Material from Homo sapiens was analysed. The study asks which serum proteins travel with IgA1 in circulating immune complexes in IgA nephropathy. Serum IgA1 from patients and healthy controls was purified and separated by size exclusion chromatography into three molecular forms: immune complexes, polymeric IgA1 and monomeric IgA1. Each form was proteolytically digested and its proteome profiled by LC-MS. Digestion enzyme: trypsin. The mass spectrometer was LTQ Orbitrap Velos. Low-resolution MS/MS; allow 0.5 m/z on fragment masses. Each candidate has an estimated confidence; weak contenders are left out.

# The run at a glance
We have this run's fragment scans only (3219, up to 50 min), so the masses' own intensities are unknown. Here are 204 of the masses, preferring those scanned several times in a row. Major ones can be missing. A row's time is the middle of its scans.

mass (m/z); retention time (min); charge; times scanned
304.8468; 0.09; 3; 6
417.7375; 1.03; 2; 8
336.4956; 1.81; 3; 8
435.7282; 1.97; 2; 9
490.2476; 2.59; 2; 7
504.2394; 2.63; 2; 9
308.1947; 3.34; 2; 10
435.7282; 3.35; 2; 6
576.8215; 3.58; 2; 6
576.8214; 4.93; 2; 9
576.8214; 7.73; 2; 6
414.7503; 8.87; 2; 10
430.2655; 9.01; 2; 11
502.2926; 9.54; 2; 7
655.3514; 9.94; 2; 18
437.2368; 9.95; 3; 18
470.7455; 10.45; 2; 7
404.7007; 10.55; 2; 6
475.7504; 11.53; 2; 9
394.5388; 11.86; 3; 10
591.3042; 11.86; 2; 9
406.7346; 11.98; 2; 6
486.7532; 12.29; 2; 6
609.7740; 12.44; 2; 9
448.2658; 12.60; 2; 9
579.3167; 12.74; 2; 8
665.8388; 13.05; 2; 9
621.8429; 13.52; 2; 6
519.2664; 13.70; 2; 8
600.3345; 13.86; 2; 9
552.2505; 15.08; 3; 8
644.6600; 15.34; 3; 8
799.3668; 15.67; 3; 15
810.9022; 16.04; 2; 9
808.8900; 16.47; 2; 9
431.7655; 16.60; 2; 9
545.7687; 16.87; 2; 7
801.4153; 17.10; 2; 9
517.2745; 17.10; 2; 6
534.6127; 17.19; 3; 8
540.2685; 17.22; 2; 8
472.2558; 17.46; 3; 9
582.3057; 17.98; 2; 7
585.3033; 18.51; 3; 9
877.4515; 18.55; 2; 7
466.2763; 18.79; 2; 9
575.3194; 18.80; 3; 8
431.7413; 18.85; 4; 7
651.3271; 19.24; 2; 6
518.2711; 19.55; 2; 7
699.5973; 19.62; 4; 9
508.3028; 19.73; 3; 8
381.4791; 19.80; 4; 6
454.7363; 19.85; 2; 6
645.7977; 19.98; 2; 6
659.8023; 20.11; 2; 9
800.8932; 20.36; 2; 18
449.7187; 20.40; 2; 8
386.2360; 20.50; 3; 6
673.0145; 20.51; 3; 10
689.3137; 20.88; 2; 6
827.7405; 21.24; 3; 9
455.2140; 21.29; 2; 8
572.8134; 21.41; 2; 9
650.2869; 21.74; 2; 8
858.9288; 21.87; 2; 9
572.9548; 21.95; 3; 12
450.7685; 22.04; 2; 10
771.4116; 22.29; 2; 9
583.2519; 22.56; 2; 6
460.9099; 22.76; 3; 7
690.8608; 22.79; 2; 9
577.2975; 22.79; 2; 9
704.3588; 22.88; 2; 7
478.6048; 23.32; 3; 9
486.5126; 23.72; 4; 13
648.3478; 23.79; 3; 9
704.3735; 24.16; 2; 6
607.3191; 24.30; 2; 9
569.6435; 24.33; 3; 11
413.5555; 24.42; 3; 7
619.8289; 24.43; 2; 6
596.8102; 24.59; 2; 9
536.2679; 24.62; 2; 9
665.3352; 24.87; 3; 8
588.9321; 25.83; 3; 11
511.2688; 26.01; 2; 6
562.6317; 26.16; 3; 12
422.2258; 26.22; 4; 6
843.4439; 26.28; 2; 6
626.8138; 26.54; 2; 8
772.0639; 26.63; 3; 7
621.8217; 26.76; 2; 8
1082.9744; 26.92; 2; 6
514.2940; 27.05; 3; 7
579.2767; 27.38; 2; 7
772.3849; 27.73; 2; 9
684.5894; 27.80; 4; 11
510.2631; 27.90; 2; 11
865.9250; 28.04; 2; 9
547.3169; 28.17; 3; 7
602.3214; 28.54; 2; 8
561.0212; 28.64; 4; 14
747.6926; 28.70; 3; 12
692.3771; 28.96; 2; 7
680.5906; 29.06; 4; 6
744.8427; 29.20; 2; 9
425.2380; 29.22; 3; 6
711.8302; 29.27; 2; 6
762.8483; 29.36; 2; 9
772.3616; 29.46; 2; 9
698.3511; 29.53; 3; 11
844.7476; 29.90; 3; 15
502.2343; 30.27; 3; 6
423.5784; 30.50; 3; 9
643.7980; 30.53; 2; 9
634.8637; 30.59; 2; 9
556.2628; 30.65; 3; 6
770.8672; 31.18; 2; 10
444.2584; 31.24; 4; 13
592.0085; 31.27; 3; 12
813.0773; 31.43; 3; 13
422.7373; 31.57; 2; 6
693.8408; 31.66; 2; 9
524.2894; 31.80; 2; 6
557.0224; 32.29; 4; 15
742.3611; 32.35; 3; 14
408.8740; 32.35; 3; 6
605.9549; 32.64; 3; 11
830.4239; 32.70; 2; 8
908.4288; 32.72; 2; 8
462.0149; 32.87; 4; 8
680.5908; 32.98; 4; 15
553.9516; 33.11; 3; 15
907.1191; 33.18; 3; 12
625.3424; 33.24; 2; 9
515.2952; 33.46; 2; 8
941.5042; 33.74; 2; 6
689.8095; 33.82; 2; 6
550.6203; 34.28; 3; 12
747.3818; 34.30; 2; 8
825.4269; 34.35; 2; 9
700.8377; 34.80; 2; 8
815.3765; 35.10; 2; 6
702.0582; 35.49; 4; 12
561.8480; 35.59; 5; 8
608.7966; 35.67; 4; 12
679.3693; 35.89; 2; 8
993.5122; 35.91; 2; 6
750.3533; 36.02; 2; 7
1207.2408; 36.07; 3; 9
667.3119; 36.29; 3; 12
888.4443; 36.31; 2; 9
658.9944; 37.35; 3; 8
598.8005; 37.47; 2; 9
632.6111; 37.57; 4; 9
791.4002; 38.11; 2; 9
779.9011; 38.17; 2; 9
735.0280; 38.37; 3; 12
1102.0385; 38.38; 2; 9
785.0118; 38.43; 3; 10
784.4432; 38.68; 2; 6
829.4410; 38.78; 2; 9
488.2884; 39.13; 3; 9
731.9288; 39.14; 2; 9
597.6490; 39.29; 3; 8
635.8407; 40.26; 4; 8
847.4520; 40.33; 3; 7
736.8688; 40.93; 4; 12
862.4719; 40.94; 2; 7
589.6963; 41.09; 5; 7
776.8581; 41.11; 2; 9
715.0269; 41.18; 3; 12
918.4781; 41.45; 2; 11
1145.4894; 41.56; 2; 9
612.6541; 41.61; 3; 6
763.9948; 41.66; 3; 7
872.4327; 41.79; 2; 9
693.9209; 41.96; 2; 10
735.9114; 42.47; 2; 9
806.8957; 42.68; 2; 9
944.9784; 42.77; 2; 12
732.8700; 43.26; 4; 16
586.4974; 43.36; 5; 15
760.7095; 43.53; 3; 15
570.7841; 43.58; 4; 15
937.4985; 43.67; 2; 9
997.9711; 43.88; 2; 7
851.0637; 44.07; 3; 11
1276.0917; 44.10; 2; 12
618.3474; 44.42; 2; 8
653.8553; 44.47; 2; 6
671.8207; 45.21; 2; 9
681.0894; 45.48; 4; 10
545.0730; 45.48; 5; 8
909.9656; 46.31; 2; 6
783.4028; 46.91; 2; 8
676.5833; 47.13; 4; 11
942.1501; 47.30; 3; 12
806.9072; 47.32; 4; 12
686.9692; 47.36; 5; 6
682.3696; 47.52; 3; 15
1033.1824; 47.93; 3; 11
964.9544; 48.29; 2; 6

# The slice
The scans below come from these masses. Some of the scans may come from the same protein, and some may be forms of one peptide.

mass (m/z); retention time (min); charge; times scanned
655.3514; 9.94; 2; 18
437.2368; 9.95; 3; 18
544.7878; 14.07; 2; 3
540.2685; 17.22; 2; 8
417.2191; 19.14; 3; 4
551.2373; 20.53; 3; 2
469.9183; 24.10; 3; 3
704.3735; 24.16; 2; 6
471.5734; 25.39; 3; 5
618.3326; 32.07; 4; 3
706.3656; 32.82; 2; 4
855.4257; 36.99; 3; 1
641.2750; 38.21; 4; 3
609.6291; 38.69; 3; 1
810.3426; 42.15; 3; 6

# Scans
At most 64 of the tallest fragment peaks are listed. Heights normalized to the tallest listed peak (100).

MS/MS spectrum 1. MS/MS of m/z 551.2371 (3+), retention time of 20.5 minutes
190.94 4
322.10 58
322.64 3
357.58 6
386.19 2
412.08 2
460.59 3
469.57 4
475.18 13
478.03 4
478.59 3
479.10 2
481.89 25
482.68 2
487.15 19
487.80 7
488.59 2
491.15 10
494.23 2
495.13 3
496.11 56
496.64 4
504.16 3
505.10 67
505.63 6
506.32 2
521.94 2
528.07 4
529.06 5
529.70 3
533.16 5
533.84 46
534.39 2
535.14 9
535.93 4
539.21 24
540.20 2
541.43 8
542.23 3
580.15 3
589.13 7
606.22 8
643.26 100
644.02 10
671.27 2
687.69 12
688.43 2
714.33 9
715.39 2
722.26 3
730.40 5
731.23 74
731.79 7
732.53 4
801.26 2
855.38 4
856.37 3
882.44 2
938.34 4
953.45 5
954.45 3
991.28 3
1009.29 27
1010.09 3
Peak annotations:
475.18 → y4+
643.26 → y6+
322.10 → y6++
714.33 → y7+
801.26 → y8+
606.22 → y11++
687.69 → y12++
731.23 → y13++
190.94 → b2+
528.07 → b5+
938.34 → b8+
1009.29 → b9+
505.10 → b9++
496.11 → b9-H2O++
715.39 → y7+ iso1
Possible identities:
  SCSYSHWSAPAPQCK, high, 99%
Protein: C4b-binding protein alpha chain (C4BPA, P04003)

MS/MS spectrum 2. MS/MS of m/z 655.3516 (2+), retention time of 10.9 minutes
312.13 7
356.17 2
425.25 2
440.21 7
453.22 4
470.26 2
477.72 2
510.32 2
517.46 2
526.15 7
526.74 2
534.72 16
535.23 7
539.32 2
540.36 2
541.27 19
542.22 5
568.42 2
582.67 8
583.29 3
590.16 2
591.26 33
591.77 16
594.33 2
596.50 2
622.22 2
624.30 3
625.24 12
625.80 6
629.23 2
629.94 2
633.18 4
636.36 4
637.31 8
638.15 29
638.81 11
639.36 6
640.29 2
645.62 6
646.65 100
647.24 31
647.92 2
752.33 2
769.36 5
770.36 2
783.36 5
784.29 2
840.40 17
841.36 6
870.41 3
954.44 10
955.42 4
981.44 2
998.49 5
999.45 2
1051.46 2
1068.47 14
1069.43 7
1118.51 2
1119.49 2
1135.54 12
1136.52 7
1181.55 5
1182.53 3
Peak annotations:
312.13 → y2+
440.21 → y3+
541.27 → y4+
783.36 → y6+
840.40 → y7+
954.44 → y8+
1068.47 → y9+
534.72 → y9++
1181.55 → y10+
591.26 → y10++
356.17 → b3+
470.26 → b4+
769.36 → b7+
870.41 → b8+
998.49 → b9+
1135.54 → b10+
636.36 → y5-H2O+
637.31 → y5-NH3+
1051.46 → y9-NH3+
453.22 → b4-NH3+
510.32 → b5-NH3+
638.15 → b6-H2O+
752.33 → b7-NH3+
981.44 → b9-NH3+
1118.51 → b10-NH3+
646.65 → prec-H2O++
647.24 → prec-NH3++
542.22 → y4+ iso1
770.36 → b7+ iso1
784.29 → y6+ iso1
841.36 → y7+ iso1
955.42 → y8+ iso1
999.45 → b9+ iso1
1069.43 → y9+ iso1
1119.49 → b10-NH3+ iso1
1136.52 → b10+ iso1
1182.53 → y10+ iso1
Possible identities:
  KLNNGEITQHR, high, 99%
Protein: C4b-binding protein alpha chain (C4BPA, P04003)

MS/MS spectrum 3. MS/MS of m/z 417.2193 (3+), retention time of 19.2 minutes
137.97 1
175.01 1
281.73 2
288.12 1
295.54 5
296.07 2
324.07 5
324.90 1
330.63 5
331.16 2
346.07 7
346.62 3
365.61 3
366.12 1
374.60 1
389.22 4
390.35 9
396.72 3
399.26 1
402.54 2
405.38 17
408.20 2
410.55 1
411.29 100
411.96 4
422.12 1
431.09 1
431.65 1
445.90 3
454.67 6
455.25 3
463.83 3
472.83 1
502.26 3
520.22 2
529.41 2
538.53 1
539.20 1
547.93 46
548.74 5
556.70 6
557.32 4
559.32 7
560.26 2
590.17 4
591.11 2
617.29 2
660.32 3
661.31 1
Peak annotations:
389.22 → y3+
502.26 → y4+
559.32 → y5+
660.32 → y6+
330.63 → y6++
463.83 → y8++
556.70 → y9++
324.07 → b2+
590.17 → b4+
295.54 → b4++
346.07 → b5++
390.35 → y7-H2O++
547.93 → y9-H2O++
411.29 → prec-H2O+++
560.26 → y5+ iso1
591.11 → b4+ iso1
661.31 → y6+ iso1
Possible identities:
  HWEHTGLTLR, high, 99%
Protein: Apolipoprotein B-100 (APOB, P04114)

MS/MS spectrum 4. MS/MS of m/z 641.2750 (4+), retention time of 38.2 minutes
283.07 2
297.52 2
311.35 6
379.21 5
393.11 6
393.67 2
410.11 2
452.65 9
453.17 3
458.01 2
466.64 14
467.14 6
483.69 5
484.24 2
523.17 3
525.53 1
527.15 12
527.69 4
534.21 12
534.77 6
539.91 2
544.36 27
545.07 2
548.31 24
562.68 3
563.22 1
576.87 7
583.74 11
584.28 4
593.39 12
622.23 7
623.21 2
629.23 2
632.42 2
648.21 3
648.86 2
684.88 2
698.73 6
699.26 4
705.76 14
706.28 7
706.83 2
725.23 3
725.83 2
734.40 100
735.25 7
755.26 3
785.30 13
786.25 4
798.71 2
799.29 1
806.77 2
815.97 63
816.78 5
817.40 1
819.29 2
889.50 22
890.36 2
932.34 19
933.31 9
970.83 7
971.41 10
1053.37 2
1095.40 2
Peak annotations:
483.69 → y8++
527.15 → y9++
583.74 → y10++
648.21 → y11++
705.76 → y12++
734.40 → y13++
815.97 → y14++
544.36 → y14+++
889.50 → y15++
593.39 → y15+++
970.83 → y16++
283.07 → b3+
523.17 → b5+
622.23 → b6+
785.30 → b7+
393.11 → b7++
932.34 → b8+
466.64 → b8++
548.31 → b9++
576.87 → b10++
698.73 → b12++
623.21 → b6+ iso1
786.25 → b7+ iso1
933.31 → b8+ iso1
Possible identities:
  PANHCVYFYGDEISFSCHETSR, high, 99%
Protein: C4b-binding protein alpha chain (C4BPA, P04003)

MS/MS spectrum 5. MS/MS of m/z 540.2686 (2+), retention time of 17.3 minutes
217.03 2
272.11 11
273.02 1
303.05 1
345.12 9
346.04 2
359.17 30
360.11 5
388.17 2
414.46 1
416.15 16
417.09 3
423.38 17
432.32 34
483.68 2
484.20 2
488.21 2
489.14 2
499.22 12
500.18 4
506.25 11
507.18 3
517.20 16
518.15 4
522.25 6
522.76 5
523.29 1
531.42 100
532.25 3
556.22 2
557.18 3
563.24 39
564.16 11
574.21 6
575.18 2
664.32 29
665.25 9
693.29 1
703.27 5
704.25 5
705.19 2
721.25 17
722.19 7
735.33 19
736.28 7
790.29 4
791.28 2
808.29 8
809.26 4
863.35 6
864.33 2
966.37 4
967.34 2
Peak annotations:
272.11 → y2+
359.17 → y3+
506.25 → y4+
563.24 → y5+
664.32 → y6+
735.33 → y7+
863.35 → y8+
432.32 → y8++
966.37 → y9+
483.68 → y9++
217.03 → b2+
345.12 → b3+
416.15 → b4+
517.20 → b5+
574.21 → b6+
721.25 → b7+
808.29 → b8+
423.38 → y8-H2O++
499.22 → b5-H2O+
556.22 → b6-H2O+
557.18 → b6-NH3+
703.27 → b7-H2O+
704.25 → b7-NH3+
790.29 → b8-H2O+
388.17 → a4+
531.42 → prec-H2O++
360.11 → y3+ iso1
417.09 → b4+ iso1
507.18 → y4+ iso1
518.15 → b5+ iso1
564.16 → y5+ iso1
575.18 → b6+ iso1
665.25 → y6+ iso1
705.19 → b7-NH3+ iso1
722.19 → b7+ iso1
736.28 → y7+ iso1
809.26 → b8+ iso1
864.33 → y8+ iso1
967.34 → y9+ iso1
Possible identities:
  ICQATGFSPR, high, 99%
Protein: Immunoglobulin heavy constant mu (IGHM, P01871) (or a close relative)

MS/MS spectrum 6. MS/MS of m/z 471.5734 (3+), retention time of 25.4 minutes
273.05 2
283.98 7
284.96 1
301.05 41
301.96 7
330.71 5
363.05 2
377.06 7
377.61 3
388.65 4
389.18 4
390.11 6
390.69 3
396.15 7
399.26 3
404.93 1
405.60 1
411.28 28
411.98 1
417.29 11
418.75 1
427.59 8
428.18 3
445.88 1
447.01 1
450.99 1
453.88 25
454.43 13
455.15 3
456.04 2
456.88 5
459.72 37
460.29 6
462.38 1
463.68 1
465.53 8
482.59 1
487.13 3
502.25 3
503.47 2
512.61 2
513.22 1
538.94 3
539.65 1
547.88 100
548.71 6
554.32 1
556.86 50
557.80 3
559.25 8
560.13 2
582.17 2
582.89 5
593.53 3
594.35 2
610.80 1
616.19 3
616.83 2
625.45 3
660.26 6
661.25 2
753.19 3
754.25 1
Against scan 3, the neutral mass is about 163.06 Da heavier. Shared peaks include that scan's y3+, y4+, y5+, y6+, y6++ and y9++. Moved by the same mass, divided by the ion's charge: that scan's b2+ to 487.13 (b3+ here), b4+ to 753.19 (b5+ here), b5++ to 427.59 (b6++ here).
Peak annotations:
389.18 → y3+
502.25 → y4+
559.25 → y5+
660.26 → y6+
330.71 → y6++
399.26 → y7++
556.86 → y9++
625.45 → y10++
417.29 → y10+++
301.05 → b2+
487.13 → b3+
616.19 → b4+
753.19 → b5+
427.59 → b6++
547.88 → y9-H2O++
411.28 → y10-H2O+++
273.05 → a2+
560.13 → y5+ iso1
661.25 → y6+ iso1
754.25 → b5+ iso1
Possible identities:
  YHWEHTGLTLR, high, 99%
Protein: Apolipoprotein B-100 (APOB, P04114)

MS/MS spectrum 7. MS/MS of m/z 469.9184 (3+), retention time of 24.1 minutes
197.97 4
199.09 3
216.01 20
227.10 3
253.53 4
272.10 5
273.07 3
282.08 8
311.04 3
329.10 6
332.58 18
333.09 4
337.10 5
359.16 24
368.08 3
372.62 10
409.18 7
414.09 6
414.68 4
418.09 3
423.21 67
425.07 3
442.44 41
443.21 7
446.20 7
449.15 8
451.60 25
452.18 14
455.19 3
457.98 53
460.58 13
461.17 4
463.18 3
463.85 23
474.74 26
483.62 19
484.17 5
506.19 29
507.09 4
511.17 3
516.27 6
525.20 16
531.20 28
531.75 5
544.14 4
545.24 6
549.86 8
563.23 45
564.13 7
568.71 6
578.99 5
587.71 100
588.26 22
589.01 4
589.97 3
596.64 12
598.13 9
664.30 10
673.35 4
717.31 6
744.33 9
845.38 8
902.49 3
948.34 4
Against scan 5, this peptide measures about 328.21 Da heavier. The peaks in common include that scan's y2+, y3+, y4+, y5+, y6+ and y9++. Moved by the same mass, divided by the ion's charge: that scan's b3+ to 673.35 (b6+ here), b4+ to 744.33 (b7+ here), b5+ to 845.38 (b8+ here), b6+ to 902.49 (b9+ here), y8++ to 596.64 (y11++ here).
Peak annotations:
272.10 → y2+
359.16 → y3+
506.19 → y4+
563.23 → y5+
282.08 → y5++
664.30 → y6+
332.58 → y6++
483.62 → y9++
596.64 → y11++
216.01 → b2+
329.10 → b3+
673.35 → b6+
337.10 → b6++
744.33 → b7+
372.62 → b7++
845.38 → b8+
423.21 → b8++
902.49 → b9+
451.60 → b9++
525.20 → b10++
568.71 → b11++
717.31 → y7-H2O+
948.34 → y9-H2O+
474.74 → y9-H2O++
531.20 → y10-H2O++
587.71 → y11-H2O++
463.85 → prec-H2O+++
507.09 → y4+ iso1
564.13 → y5+ iso1
Possible identities:
  SKLICQATGFSPR, high, 99%
Protein: Immunoglobulin heavy constant mu (IGHM, P01871) (or a close relative)

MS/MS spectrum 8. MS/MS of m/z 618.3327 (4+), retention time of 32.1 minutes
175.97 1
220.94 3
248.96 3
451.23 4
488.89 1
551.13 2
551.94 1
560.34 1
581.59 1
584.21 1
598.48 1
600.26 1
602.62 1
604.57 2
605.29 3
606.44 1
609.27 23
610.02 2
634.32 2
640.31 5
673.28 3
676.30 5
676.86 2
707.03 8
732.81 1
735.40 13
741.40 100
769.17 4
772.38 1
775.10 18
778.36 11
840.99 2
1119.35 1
Peak annotations:
676.30 → y12++
451.23 → y12+++
707.03 → y19+++
741.40 → y20+++
775.10 → y21+++
248.96 → b2+
609.27 → b11++
735.40 → y20-H2O+++
220.94 → a2+
Possible identities:
  FTCTVTHTDLPSPLKQTISRPK, high, 99%
Protein: Immunoglobulin heavy constant mu (IGHM, P01871) (or a close relative)

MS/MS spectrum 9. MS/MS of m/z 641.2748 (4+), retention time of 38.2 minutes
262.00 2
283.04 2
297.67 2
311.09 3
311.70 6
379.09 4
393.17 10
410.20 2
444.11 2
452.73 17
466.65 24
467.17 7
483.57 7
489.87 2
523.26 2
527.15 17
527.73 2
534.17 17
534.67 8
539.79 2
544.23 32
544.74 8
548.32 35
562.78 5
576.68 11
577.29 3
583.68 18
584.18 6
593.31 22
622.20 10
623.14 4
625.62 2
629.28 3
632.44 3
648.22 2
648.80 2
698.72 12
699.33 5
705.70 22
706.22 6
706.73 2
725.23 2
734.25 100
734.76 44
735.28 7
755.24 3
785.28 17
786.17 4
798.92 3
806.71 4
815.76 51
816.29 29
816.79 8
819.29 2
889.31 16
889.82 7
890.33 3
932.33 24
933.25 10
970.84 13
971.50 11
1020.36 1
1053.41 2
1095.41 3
The same precursor as scan 4 and at about the same time. Recurring here: scan 4's y11++, y12++, y13++, y14++, y14+++, y15++, y15+++ and y16++.
Peak annotations:
629.28 → y5+
819.29 → y7+
1053.41 → y9+
527.15 → y9++
583.68 → y10++
648.22 → y11++
705.70 → y12++
734.76 → y13++
815.76 → y14++
544.23 → y14+++
889.31 → y15++
593.31 → y15+++
970.84 → y16++
283.04 → b3+
523.26 → b5+
622.20 → b6+
311.70 → b6++
785.28 → b7+
393.17 → b7++
932.33 → b8+
466.65 → b8++
1095.41 → b9+
548.32 → b9++
576.68 → b10++
698.72 → b12++
623.14 → b6+ iso1
786.17 → b7+ iso1
933.25 → b8+ iso1
Possible identities:
  PANHCVYFYGDEISFSCHETSR, high, 99%
Protein: C4b-binding protein alpha chain (C4BPA, P04003)

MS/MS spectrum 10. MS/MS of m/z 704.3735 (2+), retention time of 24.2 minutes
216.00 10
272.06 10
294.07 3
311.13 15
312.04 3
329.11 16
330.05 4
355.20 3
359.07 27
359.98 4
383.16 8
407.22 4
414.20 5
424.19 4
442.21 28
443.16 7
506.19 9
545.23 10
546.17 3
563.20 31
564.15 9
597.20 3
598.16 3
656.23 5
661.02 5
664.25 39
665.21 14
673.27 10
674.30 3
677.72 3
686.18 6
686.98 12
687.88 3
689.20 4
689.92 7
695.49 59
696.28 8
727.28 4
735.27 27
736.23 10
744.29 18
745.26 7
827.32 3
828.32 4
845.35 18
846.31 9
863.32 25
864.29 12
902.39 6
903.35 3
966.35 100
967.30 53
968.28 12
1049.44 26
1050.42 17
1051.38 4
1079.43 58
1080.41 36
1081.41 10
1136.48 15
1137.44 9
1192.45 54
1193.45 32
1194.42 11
The same neutral mass as scan 7, at another charge and at about the same time. Shared peaks include scan 7's b7+, b8+, b9+, y2+, y3+, y4+, y5+ and y6+.
Peak annotations:
272.06 → y2+
359.07 → y3+
506.19 → y4+
563.20 → y5+
664.25 → y6+
735.27 → y7+
863.32 → y8+
966.35 → y9+
1079.43 → y10+
1192.45 → y11+
216.00 → b2+
329.11 → b3+
442.21 → b4+
545.23 → b5+
673.27 → b6+
744.29 → b7+
845.35 → b8+
902.39 → b9+
1049.44 → b10+
1136.48 → b11+
311.13 → b3-H2O+
424.19 → b4-H2O+
656.23 → b6-NH3+
727.28 → b7-NH3+
827.32 → b8-H2O+
828.32 → b8-NH3+
414.20 → a4+
695.49 → prec-H2O++
359.98 → y3+ iso1
443.16 → b4+ iso1
564.15 → y5+ iso1
665.21 → y6+ iso1
674.30 → b6+ iso1
736.23 → y7+ iso1
745.26 → b7+ iso1
864.29 → y8+ iso1
903.35 → b9+ iso1
967.30 → y9+ iso1
1050.42 → b10+ iso1
1080.41 → y10+ iso1
1137.44 → b11+ iso1
1193.45 → y11+ iso1
Possible identities:
  SKLICQATGFSPR, high, 99%
Protein: Immunoglobulin heavy constant mu (IGHM, P01871) (or a close relative)

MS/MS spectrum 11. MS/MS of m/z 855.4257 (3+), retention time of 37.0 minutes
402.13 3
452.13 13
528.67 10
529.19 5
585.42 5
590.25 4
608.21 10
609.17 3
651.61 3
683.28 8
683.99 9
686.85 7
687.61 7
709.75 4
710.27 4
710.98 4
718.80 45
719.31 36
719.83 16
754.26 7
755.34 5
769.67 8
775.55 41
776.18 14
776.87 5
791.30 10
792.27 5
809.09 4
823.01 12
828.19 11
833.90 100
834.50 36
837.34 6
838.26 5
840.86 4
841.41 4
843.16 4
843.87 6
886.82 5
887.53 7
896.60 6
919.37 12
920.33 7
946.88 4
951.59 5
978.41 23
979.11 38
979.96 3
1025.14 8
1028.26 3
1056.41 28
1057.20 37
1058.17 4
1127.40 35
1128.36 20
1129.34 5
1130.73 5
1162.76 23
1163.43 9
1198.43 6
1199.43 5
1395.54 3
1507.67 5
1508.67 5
Peak annotations:
886.82 → y19++
718.80 → b15++
1127.40 → b24++
683.28 → b14++ or y21+++
1057.20 → y10+ or b10+
Possible identities:
  RSTATQM[Oxidation]APPGGPPAAPPGGRGHSHR, low, 55%
Protein: C-Jun-amino-terminal kinase-interacting protein 1 (MAPK8IP1, Q9UQF2), if the peptide is right

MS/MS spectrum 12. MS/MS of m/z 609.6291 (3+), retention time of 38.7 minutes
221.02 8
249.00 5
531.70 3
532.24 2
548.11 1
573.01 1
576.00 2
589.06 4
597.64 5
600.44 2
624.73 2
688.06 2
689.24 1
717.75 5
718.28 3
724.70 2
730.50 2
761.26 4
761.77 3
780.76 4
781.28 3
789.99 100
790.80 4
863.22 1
Peak annotations:
531.70 → y9++
717.75 → y13++
761.26 → y14++
789.99 → y15++
576.00 → y16+++
249.00 → b2+
597.64 → b12++
221.02 → a2+
Possible identities:
  TFGSGEADCGLRPLFEK, high, 99%
Protein: Prothrombin (F2, P00734)

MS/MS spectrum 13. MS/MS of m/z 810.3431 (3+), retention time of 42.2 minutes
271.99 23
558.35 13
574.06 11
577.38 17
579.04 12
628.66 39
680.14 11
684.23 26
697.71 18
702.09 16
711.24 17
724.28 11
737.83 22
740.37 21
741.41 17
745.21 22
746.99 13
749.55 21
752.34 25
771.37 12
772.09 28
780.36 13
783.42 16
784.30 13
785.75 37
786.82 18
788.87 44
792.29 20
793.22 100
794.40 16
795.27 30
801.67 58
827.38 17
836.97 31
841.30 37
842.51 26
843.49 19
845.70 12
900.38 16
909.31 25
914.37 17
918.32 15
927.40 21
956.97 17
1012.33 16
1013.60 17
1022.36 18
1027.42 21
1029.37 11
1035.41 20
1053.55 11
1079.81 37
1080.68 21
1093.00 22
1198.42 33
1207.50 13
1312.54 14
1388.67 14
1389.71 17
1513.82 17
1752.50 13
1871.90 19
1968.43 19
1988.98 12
Peak annotations:
271.99 → y2+
577.38 → y5+
740.37 → y6+
841.30 → y7+
1027.42 → y9+
697.71 → y12++
1035.41 → b9+
1198.42 → b10+
628.66 → b11++
702.09 → b12++
745.21 → b13++
795.27 → b14++
845.70 → b15++
1022.36 → b18++
1079.81 → b19++
724.28 → y13-H2O++
783.42 → b7-H2O+
785.75 → b14-H2O++
Possible identities:
  HSGEENFYAYGFSVTYSCDPR, high, 99%
Protein: C4b-binding protein alpha chain (C4BPA, P04003)

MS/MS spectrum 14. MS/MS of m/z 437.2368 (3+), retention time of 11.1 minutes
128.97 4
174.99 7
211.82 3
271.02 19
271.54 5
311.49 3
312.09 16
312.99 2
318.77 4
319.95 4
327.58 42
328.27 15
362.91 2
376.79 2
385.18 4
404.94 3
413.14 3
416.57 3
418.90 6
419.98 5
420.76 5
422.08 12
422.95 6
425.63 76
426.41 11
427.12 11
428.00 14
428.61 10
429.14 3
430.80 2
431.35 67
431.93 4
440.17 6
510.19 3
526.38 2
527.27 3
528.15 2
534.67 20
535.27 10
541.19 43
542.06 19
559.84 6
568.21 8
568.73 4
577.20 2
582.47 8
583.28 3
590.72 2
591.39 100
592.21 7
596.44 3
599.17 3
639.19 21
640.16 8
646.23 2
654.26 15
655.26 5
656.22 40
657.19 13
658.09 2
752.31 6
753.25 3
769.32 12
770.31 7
Same neutral mass as scan 2, in a different charge state and at about the same time. Recurring here: that scan's b7+, y2+, y3+, y4+, y9++ and y10++.
Peak annotations:
174.99 → y1+
312.09 → y2+
440.17 → y3+
541.19 → y4+
271.02 → y4++
654.26 → y5+
327.58 → y5++
534.67 → y9++
591.39 → y10++
527.27 → b5+
656.22 → b6+
769.32 → b7+
385.18 → b7++
568.21 → b10++
422.08 → y3-H2O+
639.19 → b6-NH3+
427.12 → b8-NH3++ or b8-H2O++
431.35 → prec-H2O+++
542.06 → y4+ iso1
640.16 → b6-NH3+ iso1
655.26 → y5+ iso1
657.19 → b6+ iso1
770.31 → b7+ iso1
Possible identities:
  KLNNGEITQHR, high, 99%
Protein: C4b-binding protein alpha chain (C4BPA, P04003)

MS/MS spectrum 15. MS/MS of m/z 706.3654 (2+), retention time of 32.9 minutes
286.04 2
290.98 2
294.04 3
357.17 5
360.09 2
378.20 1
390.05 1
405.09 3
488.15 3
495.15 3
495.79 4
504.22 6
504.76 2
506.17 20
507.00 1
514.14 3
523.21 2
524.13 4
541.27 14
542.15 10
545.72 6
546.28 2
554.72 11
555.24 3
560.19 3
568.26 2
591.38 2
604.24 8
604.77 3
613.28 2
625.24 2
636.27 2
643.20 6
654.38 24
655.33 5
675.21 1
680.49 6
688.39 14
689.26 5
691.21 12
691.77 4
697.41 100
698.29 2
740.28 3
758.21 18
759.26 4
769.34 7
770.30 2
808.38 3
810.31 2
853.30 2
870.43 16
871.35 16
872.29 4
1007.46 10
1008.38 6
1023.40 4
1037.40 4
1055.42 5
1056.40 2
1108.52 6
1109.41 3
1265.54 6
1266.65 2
Peak annotations:
357.17 → y3+
541.27 → y5+
654.38 → y6+
769.34 → y7+
870.43 → y8+
1007.46 → y9+
504.22 → y9++
1108.52 → y10+
554.72 → y10++
604.24 → y11++
405.09 → b4+
542.15 → b5+
643.20 → b6+
758.21 → b7+
871.35 → b8+
1055.42 → b10+
1265.54 → b12+
523.21 → y5-H2O+
286.04 → b3-H2O+
625.24 → b6-H2O+
740.28 → b7-H2O+
1037.40 → b10-H2O+
514.14 → a5+
697.41 → prec-H2O++
655.33 → y6+ iso1
759.26 → b7+ iso1
770.30 → y7+ iso1
872.29 → b8+ iso1
1008.38 → y9+ iso1
1056.40 → b10+ iso1
1109.41 → y10+ iso1
1266.65 → b12+ iso1
Possible identities:
  CTVTHTDLPSPLK, high, 99%
Protein: Immunoglobulin heavy constant mu (IGHM, P01871) (or a close relative)

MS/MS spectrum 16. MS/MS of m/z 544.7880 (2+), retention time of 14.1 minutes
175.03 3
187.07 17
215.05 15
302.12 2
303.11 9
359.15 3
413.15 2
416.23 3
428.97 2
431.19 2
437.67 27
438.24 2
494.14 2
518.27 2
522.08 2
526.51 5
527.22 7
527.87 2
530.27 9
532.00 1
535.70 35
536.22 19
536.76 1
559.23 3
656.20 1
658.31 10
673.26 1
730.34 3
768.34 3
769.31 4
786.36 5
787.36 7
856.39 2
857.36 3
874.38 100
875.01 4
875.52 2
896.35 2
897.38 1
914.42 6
Peak annotations:
175.03 → y1+
303.11 → y2+
416.23 → y3+
530.27 → y4+
658.31 → y5+
787.36 → y6+
874.38 → y7+
437.67 → y7++
215.05 → b2+
302.12 → b3+
431.19 → b4+
559.23 → b5+
673.26 → b6+
786.36 → b7+
914.42 → b8+
856.39 → y7-H2O+
857.36 → y7-NH3+
413.15 → b4-H2O+
656.20 → b6-NH3+
768.34 → b7-H2O+
896.35 → b8-H2O+
187.07 → a2+
535.70 → prec-H2O++
Possible identities:
  TISEQNIQR, high, 99%
Protein: Apolipoprotein B-100 (APOB, P04114)

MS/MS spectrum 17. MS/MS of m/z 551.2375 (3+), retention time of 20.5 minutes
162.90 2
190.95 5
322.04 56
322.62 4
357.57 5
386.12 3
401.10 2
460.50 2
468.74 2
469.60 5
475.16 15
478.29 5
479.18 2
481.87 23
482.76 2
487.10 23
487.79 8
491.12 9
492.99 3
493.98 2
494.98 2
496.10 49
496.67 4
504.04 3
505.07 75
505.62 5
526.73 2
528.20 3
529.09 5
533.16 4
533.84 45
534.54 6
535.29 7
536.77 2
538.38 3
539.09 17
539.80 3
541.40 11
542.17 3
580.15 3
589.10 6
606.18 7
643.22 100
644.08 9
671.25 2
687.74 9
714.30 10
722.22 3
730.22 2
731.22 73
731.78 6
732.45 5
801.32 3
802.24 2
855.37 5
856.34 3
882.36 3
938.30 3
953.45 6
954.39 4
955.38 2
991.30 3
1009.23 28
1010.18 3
Same precursor as scan 1 and at about the same time. The peaks in common include that scan's y4+, y6+, y6++, y7+, y8+, y11++, y12++ and y13++.
Peak annotations:
475.16 → y4+
643.22 → y6+
322.04 → y6++
714.30 → y7+
357.57 → y7++
801.32 → y8+
606.18 → y11++
687.74 → y12++
731.22 → y13++
487.79 → y13+++
190.95 → b2+
938.30 → b8+
469.60 → b8++
1009.23 → b9+
505.07 → b9++
481.87 → y13-H2O+++
496.10 → b9-H2O++
644.08 → y6+ iso1
1010.18 → b9+ iso1
Possible identities:
  SCSYSHWSAPAPQCK, high, 99%
Protein: C4b-binding protein alpha chain (C4BPA, P04003)

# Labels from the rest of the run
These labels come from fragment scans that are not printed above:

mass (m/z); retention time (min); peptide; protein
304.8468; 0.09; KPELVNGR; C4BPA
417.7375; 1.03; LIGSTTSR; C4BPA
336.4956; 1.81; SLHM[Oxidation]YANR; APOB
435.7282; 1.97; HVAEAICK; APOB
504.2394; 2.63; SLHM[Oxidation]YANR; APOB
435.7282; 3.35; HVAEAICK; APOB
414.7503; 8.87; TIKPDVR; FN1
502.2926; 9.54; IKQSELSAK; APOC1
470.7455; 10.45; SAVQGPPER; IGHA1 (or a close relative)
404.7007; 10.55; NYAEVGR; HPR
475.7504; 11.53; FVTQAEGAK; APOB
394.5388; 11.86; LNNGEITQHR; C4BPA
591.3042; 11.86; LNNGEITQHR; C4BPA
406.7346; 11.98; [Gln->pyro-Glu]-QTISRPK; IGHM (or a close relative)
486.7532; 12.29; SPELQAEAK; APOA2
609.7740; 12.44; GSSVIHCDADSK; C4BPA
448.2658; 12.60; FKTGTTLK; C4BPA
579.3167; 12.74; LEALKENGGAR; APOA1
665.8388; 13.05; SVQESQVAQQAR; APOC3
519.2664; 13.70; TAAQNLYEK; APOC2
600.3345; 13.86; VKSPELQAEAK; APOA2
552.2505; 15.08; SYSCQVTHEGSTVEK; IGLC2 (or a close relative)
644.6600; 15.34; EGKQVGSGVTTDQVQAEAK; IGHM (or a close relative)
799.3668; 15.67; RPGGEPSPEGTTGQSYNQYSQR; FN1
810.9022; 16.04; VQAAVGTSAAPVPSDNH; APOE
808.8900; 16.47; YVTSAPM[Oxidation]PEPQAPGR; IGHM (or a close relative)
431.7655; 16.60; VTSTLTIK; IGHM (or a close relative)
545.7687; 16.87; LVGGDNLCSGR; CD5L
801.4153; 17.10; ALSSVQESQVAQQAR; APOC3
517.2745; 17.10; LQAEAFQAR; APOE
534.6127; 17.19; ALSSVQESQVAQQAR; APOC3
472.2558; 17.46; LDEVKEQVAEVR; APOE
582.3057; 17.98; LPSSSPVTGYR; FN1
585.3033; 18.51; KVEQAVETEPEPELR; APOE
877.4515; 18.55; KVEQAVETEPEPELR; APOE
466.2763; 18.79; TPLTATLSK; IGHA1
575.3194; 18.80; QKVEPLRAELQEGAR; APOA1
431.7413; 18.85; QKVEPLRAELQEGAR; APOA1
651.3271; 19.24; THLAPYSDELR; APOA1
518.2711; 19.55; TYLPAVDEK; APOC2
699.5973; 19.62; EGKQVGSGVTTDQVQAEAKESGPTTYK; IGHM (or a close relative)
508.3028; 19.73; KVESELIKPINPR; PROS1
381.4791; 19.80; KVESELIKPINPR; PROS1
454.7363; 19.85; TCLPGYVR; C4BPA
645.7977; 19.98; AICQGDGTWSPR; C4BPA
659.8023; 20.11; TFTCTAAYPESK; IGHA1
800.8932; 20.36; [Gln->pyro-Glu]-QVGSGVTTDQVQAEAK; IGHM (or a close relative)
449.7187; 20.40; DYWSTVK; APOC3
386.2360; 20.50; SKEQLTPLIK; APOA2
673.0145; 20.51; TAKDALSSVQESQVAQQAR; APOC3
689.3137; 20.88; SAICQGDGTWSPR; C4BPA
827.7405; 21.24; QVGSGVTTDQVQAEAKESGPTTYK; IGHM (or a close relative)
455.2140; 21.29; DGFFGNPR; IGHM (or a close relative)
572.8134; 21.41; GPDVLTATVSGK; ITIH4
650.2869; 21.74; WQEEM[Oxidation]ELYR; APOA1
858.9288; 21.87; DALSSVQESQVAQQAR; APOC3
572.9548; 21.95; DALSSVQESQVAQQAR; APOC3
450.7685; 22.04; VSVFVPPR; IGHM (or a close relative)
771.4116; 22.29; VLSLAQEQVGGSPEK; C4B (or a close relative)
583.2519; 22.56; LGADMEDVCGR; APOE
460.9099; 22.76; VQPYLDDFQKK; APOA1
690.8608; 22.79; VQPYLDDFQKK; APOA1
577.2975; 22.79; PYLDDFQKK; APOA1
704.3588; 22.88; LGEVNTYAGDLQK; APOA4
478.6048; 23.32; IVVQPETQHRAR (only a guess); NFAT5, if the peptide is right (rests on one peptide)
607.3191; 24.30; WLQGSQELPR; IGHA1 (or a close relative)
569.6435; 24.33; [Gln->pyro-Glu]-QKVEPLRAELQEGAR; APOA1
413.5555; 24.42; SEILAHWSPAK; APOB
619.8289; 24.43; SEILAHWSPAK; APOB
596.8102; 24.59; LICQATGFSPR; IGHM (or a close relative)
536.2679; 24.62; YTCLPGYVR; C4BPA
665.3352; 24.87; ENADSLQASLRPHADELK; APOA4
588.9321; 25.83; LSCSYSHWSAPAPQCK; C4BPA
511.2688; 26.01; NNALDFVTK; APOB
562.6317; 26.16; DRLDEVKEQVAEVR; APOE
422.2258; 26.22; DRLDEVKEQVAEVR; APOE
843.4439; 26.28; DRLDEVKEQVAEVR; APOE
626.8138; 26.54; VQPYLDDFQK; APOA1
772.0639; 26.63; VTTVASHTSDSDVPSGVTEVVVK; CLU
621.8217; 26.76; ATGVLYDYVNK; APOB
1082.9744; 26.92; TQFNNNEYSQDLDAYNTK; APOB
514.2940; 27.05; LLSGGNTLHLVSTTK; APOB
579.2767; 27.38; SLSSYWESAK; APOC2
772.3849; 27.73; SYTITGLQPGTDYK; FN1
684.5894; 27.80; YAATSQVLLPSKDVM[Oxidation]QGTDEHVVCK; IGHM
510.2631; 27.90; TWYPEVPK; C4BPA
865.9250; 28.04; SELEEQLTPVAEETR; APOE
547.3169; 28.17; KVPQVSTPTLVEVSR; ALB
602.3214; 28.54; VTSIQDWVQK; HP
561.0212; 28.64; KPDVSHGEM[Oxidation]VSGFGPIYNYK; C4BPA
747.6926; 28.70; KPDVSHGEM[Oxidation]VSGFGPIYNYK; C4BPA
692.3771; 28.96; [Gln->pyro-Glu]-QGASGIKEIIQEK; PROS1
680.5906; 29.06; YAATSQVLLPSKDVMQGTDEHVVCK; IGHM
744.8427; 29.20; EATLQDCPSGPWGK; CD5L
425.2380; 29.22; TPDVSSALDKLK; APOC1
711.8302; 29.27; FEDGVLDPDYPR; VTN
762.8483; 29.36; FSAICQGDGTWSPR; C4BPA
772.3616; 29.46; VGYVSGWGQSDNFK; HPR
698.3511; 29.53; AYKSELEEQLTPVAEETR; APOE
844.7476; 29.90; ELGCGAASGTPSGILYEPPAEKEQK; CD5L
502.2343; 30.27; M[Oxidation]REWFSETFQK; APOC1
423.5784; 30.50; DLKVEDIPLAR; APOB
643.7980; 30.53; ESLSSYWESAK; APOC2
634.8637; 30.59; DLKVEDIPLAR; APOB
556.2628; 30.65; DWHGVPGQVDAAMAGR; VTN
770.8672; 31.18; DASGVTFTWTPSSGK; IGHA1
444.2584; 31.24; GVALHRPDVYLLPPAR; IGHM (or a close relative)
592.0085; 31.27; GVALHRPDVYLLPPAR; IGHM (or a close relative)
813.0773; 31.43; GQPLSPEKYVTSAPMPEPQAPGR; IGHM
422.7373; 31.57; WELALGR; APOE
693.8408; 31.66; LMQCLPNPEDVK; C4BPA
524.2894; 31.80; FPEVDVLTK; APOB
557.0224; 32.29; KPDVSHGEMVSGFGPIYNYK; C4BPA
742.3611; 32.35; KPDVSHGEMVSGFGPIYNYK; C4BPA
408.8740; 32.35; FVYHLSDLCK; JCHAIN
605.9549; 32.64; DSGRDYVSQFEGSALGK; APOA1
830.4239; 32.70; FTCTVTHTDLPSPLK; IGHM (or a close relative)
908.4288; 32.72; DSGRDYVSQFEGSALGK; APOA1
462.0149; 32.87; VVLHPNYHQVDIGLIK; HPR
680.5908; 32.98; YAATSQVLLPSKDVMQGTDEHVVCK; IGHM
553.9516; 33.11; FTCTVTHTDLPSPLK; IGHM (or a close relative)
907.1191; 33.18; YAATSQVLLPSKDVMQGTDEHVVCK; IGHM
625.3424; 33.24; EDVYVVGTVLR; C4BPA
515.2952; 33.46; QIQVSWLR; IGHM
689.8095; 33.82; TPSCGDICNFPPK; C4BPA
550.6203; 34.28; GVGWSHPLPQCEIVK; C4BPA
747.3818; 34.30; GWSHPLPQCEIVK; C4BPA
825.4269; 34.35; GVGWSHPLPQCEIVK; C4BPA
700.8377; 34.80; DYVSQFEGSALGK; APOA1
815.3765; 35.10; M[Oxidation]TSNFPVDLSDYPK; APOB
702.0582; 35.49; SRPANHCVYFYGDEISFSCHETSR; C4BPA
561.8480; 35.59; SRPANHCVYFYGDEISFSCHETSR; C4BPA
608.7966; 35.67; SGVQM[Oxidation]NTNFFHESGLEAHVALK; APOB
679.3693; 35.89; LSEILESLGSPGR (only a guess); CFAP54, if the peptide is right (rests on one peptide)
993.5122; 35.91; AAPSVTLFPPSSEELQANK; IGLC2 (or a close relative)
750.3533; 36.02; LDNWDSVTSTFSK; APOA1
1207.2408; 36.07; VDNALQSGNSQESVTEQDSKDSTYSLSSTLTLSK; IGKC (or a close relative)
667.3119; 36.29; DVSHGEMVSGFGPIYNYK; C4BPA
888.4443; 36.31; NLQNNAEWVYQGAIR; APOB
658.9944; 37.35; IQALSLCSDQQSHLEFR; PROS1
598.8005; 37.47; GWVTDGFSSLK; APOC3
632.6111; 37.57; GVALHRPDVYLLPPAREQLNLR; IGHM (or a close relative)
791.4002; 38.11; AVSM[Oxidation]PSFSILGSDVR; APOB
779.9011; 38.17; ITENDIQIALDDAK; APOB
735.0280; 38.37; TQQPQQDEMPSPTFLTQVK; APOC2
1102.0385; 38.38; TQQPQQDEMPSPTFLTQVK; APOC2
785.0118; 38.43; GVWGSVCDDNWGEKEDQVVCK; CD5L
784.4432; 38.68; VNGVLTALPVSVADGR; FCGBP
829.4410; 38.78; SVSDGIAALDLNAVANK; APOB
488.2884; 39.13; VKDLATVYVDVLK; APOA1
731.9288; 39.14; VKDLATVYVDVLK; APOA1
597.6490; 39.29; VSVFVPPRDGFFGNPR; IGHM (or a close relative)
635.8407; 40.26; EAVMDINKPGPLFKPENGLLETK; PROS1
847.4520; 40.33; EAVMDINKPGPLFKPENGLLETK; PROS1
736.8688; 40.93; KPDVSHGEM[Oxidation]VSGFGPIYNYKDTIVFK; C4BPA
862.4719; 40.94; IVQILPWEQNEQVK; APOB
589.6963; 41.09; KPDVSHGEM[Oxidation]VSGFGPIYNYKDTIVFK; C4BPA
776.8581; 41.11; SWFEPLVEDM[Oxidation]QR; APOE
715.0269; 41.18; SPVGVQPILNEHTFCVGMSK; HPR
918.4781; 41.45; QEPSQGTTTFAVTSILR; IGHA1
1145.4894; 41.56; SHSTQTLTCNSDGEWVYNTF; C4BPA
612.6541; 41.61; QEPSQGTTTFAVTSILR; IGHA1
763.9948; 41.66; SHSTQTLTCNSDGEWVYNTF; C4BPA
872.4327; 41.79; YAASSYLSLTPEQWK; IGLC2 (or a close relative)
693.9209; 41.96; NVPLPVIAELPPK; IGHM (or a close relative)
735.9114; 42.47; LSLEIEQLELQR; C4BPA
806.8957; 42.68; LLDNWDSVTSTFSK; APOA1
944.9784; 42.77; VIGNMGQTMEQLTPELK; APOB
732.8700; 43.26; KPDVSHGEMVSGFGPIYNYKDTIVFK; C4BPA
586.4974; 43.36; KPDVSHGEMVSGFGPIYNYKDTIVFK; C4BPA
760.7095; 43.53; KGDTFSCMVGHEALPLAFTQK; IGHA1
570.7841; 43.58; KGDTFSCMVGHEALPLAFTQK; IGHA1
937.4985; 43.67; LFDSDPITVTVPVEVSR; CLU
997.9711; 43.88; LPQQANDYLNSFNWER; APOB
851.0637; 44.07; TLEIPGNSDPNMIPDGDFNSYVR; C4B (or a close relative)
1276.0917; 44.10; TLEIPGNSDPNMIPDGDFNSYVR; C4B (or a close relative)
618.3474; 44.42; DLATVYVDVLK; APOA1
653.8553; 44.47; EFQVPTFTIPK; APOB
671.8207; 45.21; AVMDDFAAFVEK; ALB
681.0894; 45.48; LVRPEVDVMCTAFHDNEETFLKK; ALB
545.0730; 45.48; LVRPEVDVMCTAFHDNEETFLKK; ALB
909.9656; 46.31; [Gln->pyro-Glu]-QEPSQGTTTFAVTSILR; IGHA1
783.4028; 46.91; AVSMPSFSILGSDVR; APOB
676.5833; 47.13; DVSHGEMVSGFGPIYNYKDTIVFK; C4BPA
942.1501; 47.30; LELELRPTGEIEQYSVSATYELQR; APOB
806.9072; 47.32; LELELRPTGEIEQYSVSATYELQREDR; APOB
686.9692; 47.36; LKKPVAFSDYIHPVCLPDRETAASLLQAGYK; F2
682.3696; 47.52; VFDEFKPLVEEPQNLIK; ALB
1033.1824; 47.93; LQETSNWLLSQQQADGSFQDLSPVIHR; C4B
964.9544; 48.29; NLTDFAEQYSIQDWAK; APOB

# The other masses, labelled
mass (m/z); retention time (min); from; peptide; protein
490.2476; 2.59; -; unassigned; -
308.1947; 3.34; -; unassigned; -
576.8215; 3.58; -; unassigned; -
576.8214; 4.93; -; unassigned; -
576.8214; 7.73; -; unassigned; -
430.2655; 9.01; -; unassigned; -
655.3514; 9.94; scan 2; KLNNGEITQHR; C4BPA
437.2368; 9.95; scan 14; KLNNGEITQHR; C4BPA
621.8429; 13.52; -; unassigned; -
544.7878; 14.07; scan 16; TISEQNIQR; APOB
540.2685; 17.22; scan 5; ICQATGFSPR; IGHM (or a close relative)
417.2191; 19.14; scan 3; HWEHTGLTLR; APOB
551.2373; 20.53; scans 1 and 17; SCSYSHWSAPAPQCK; C4BPA
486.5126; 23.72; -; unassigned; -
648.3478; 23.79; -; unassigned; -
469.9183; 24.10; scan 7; SKLICQATGFSPR; IGHM (or a close relative)
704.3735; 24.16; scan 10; SKLICQATGFSPR; IGHM (or a close relative)
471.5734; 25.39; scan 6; YHWEHTGLTLR; APOB
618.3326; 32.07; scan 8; FTCTVTHTDLPSPLKQTISRPK; IGHM (or a close relative)
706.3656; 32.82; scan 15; CTVTHTDLPSPLK; IGHM (or a close relative)
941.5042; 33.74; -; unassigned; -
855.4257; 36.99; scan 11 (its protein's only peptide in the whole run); RSTATQM[Oxidation]APPGGPPAAPPGGRGHSHR (uncertain); MAPK8IP1, if the peptide is right (rests on one peptide)
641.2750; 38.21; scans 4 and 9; PANHCVYFYGDEISFSCHETSR; C4BPA
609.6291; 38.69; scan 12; TFGSGEADCGLRPLFEK; F2
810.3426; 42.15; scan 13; HSGEENFYAYGFSVTYSCDPR; C4BPA

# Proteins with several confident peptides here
- Scans 1, 2, 4, 9, 13, 14 and 17: 4 peptides of C4b-binding protein alpha chain (C4BPA, P04003). These scans cover residues 186-206, 369-379, 383-404 and 467-481 of its 597 residues.
- Scans 3, 6 and 16: 3 peptides of Apolipoprotein B-100 (APOB, P04114). These scans cover residues 336-344 and 4088-4098 of its 4563 residues.
- Scans 5, 7, 8, 10 and 15: 4 peptides of Immunoglobulin heavy constant mu (IGHM, P01871). These scans cover residues 130-142 and 301-322 of its 474 residues. Each could also come from a close relative.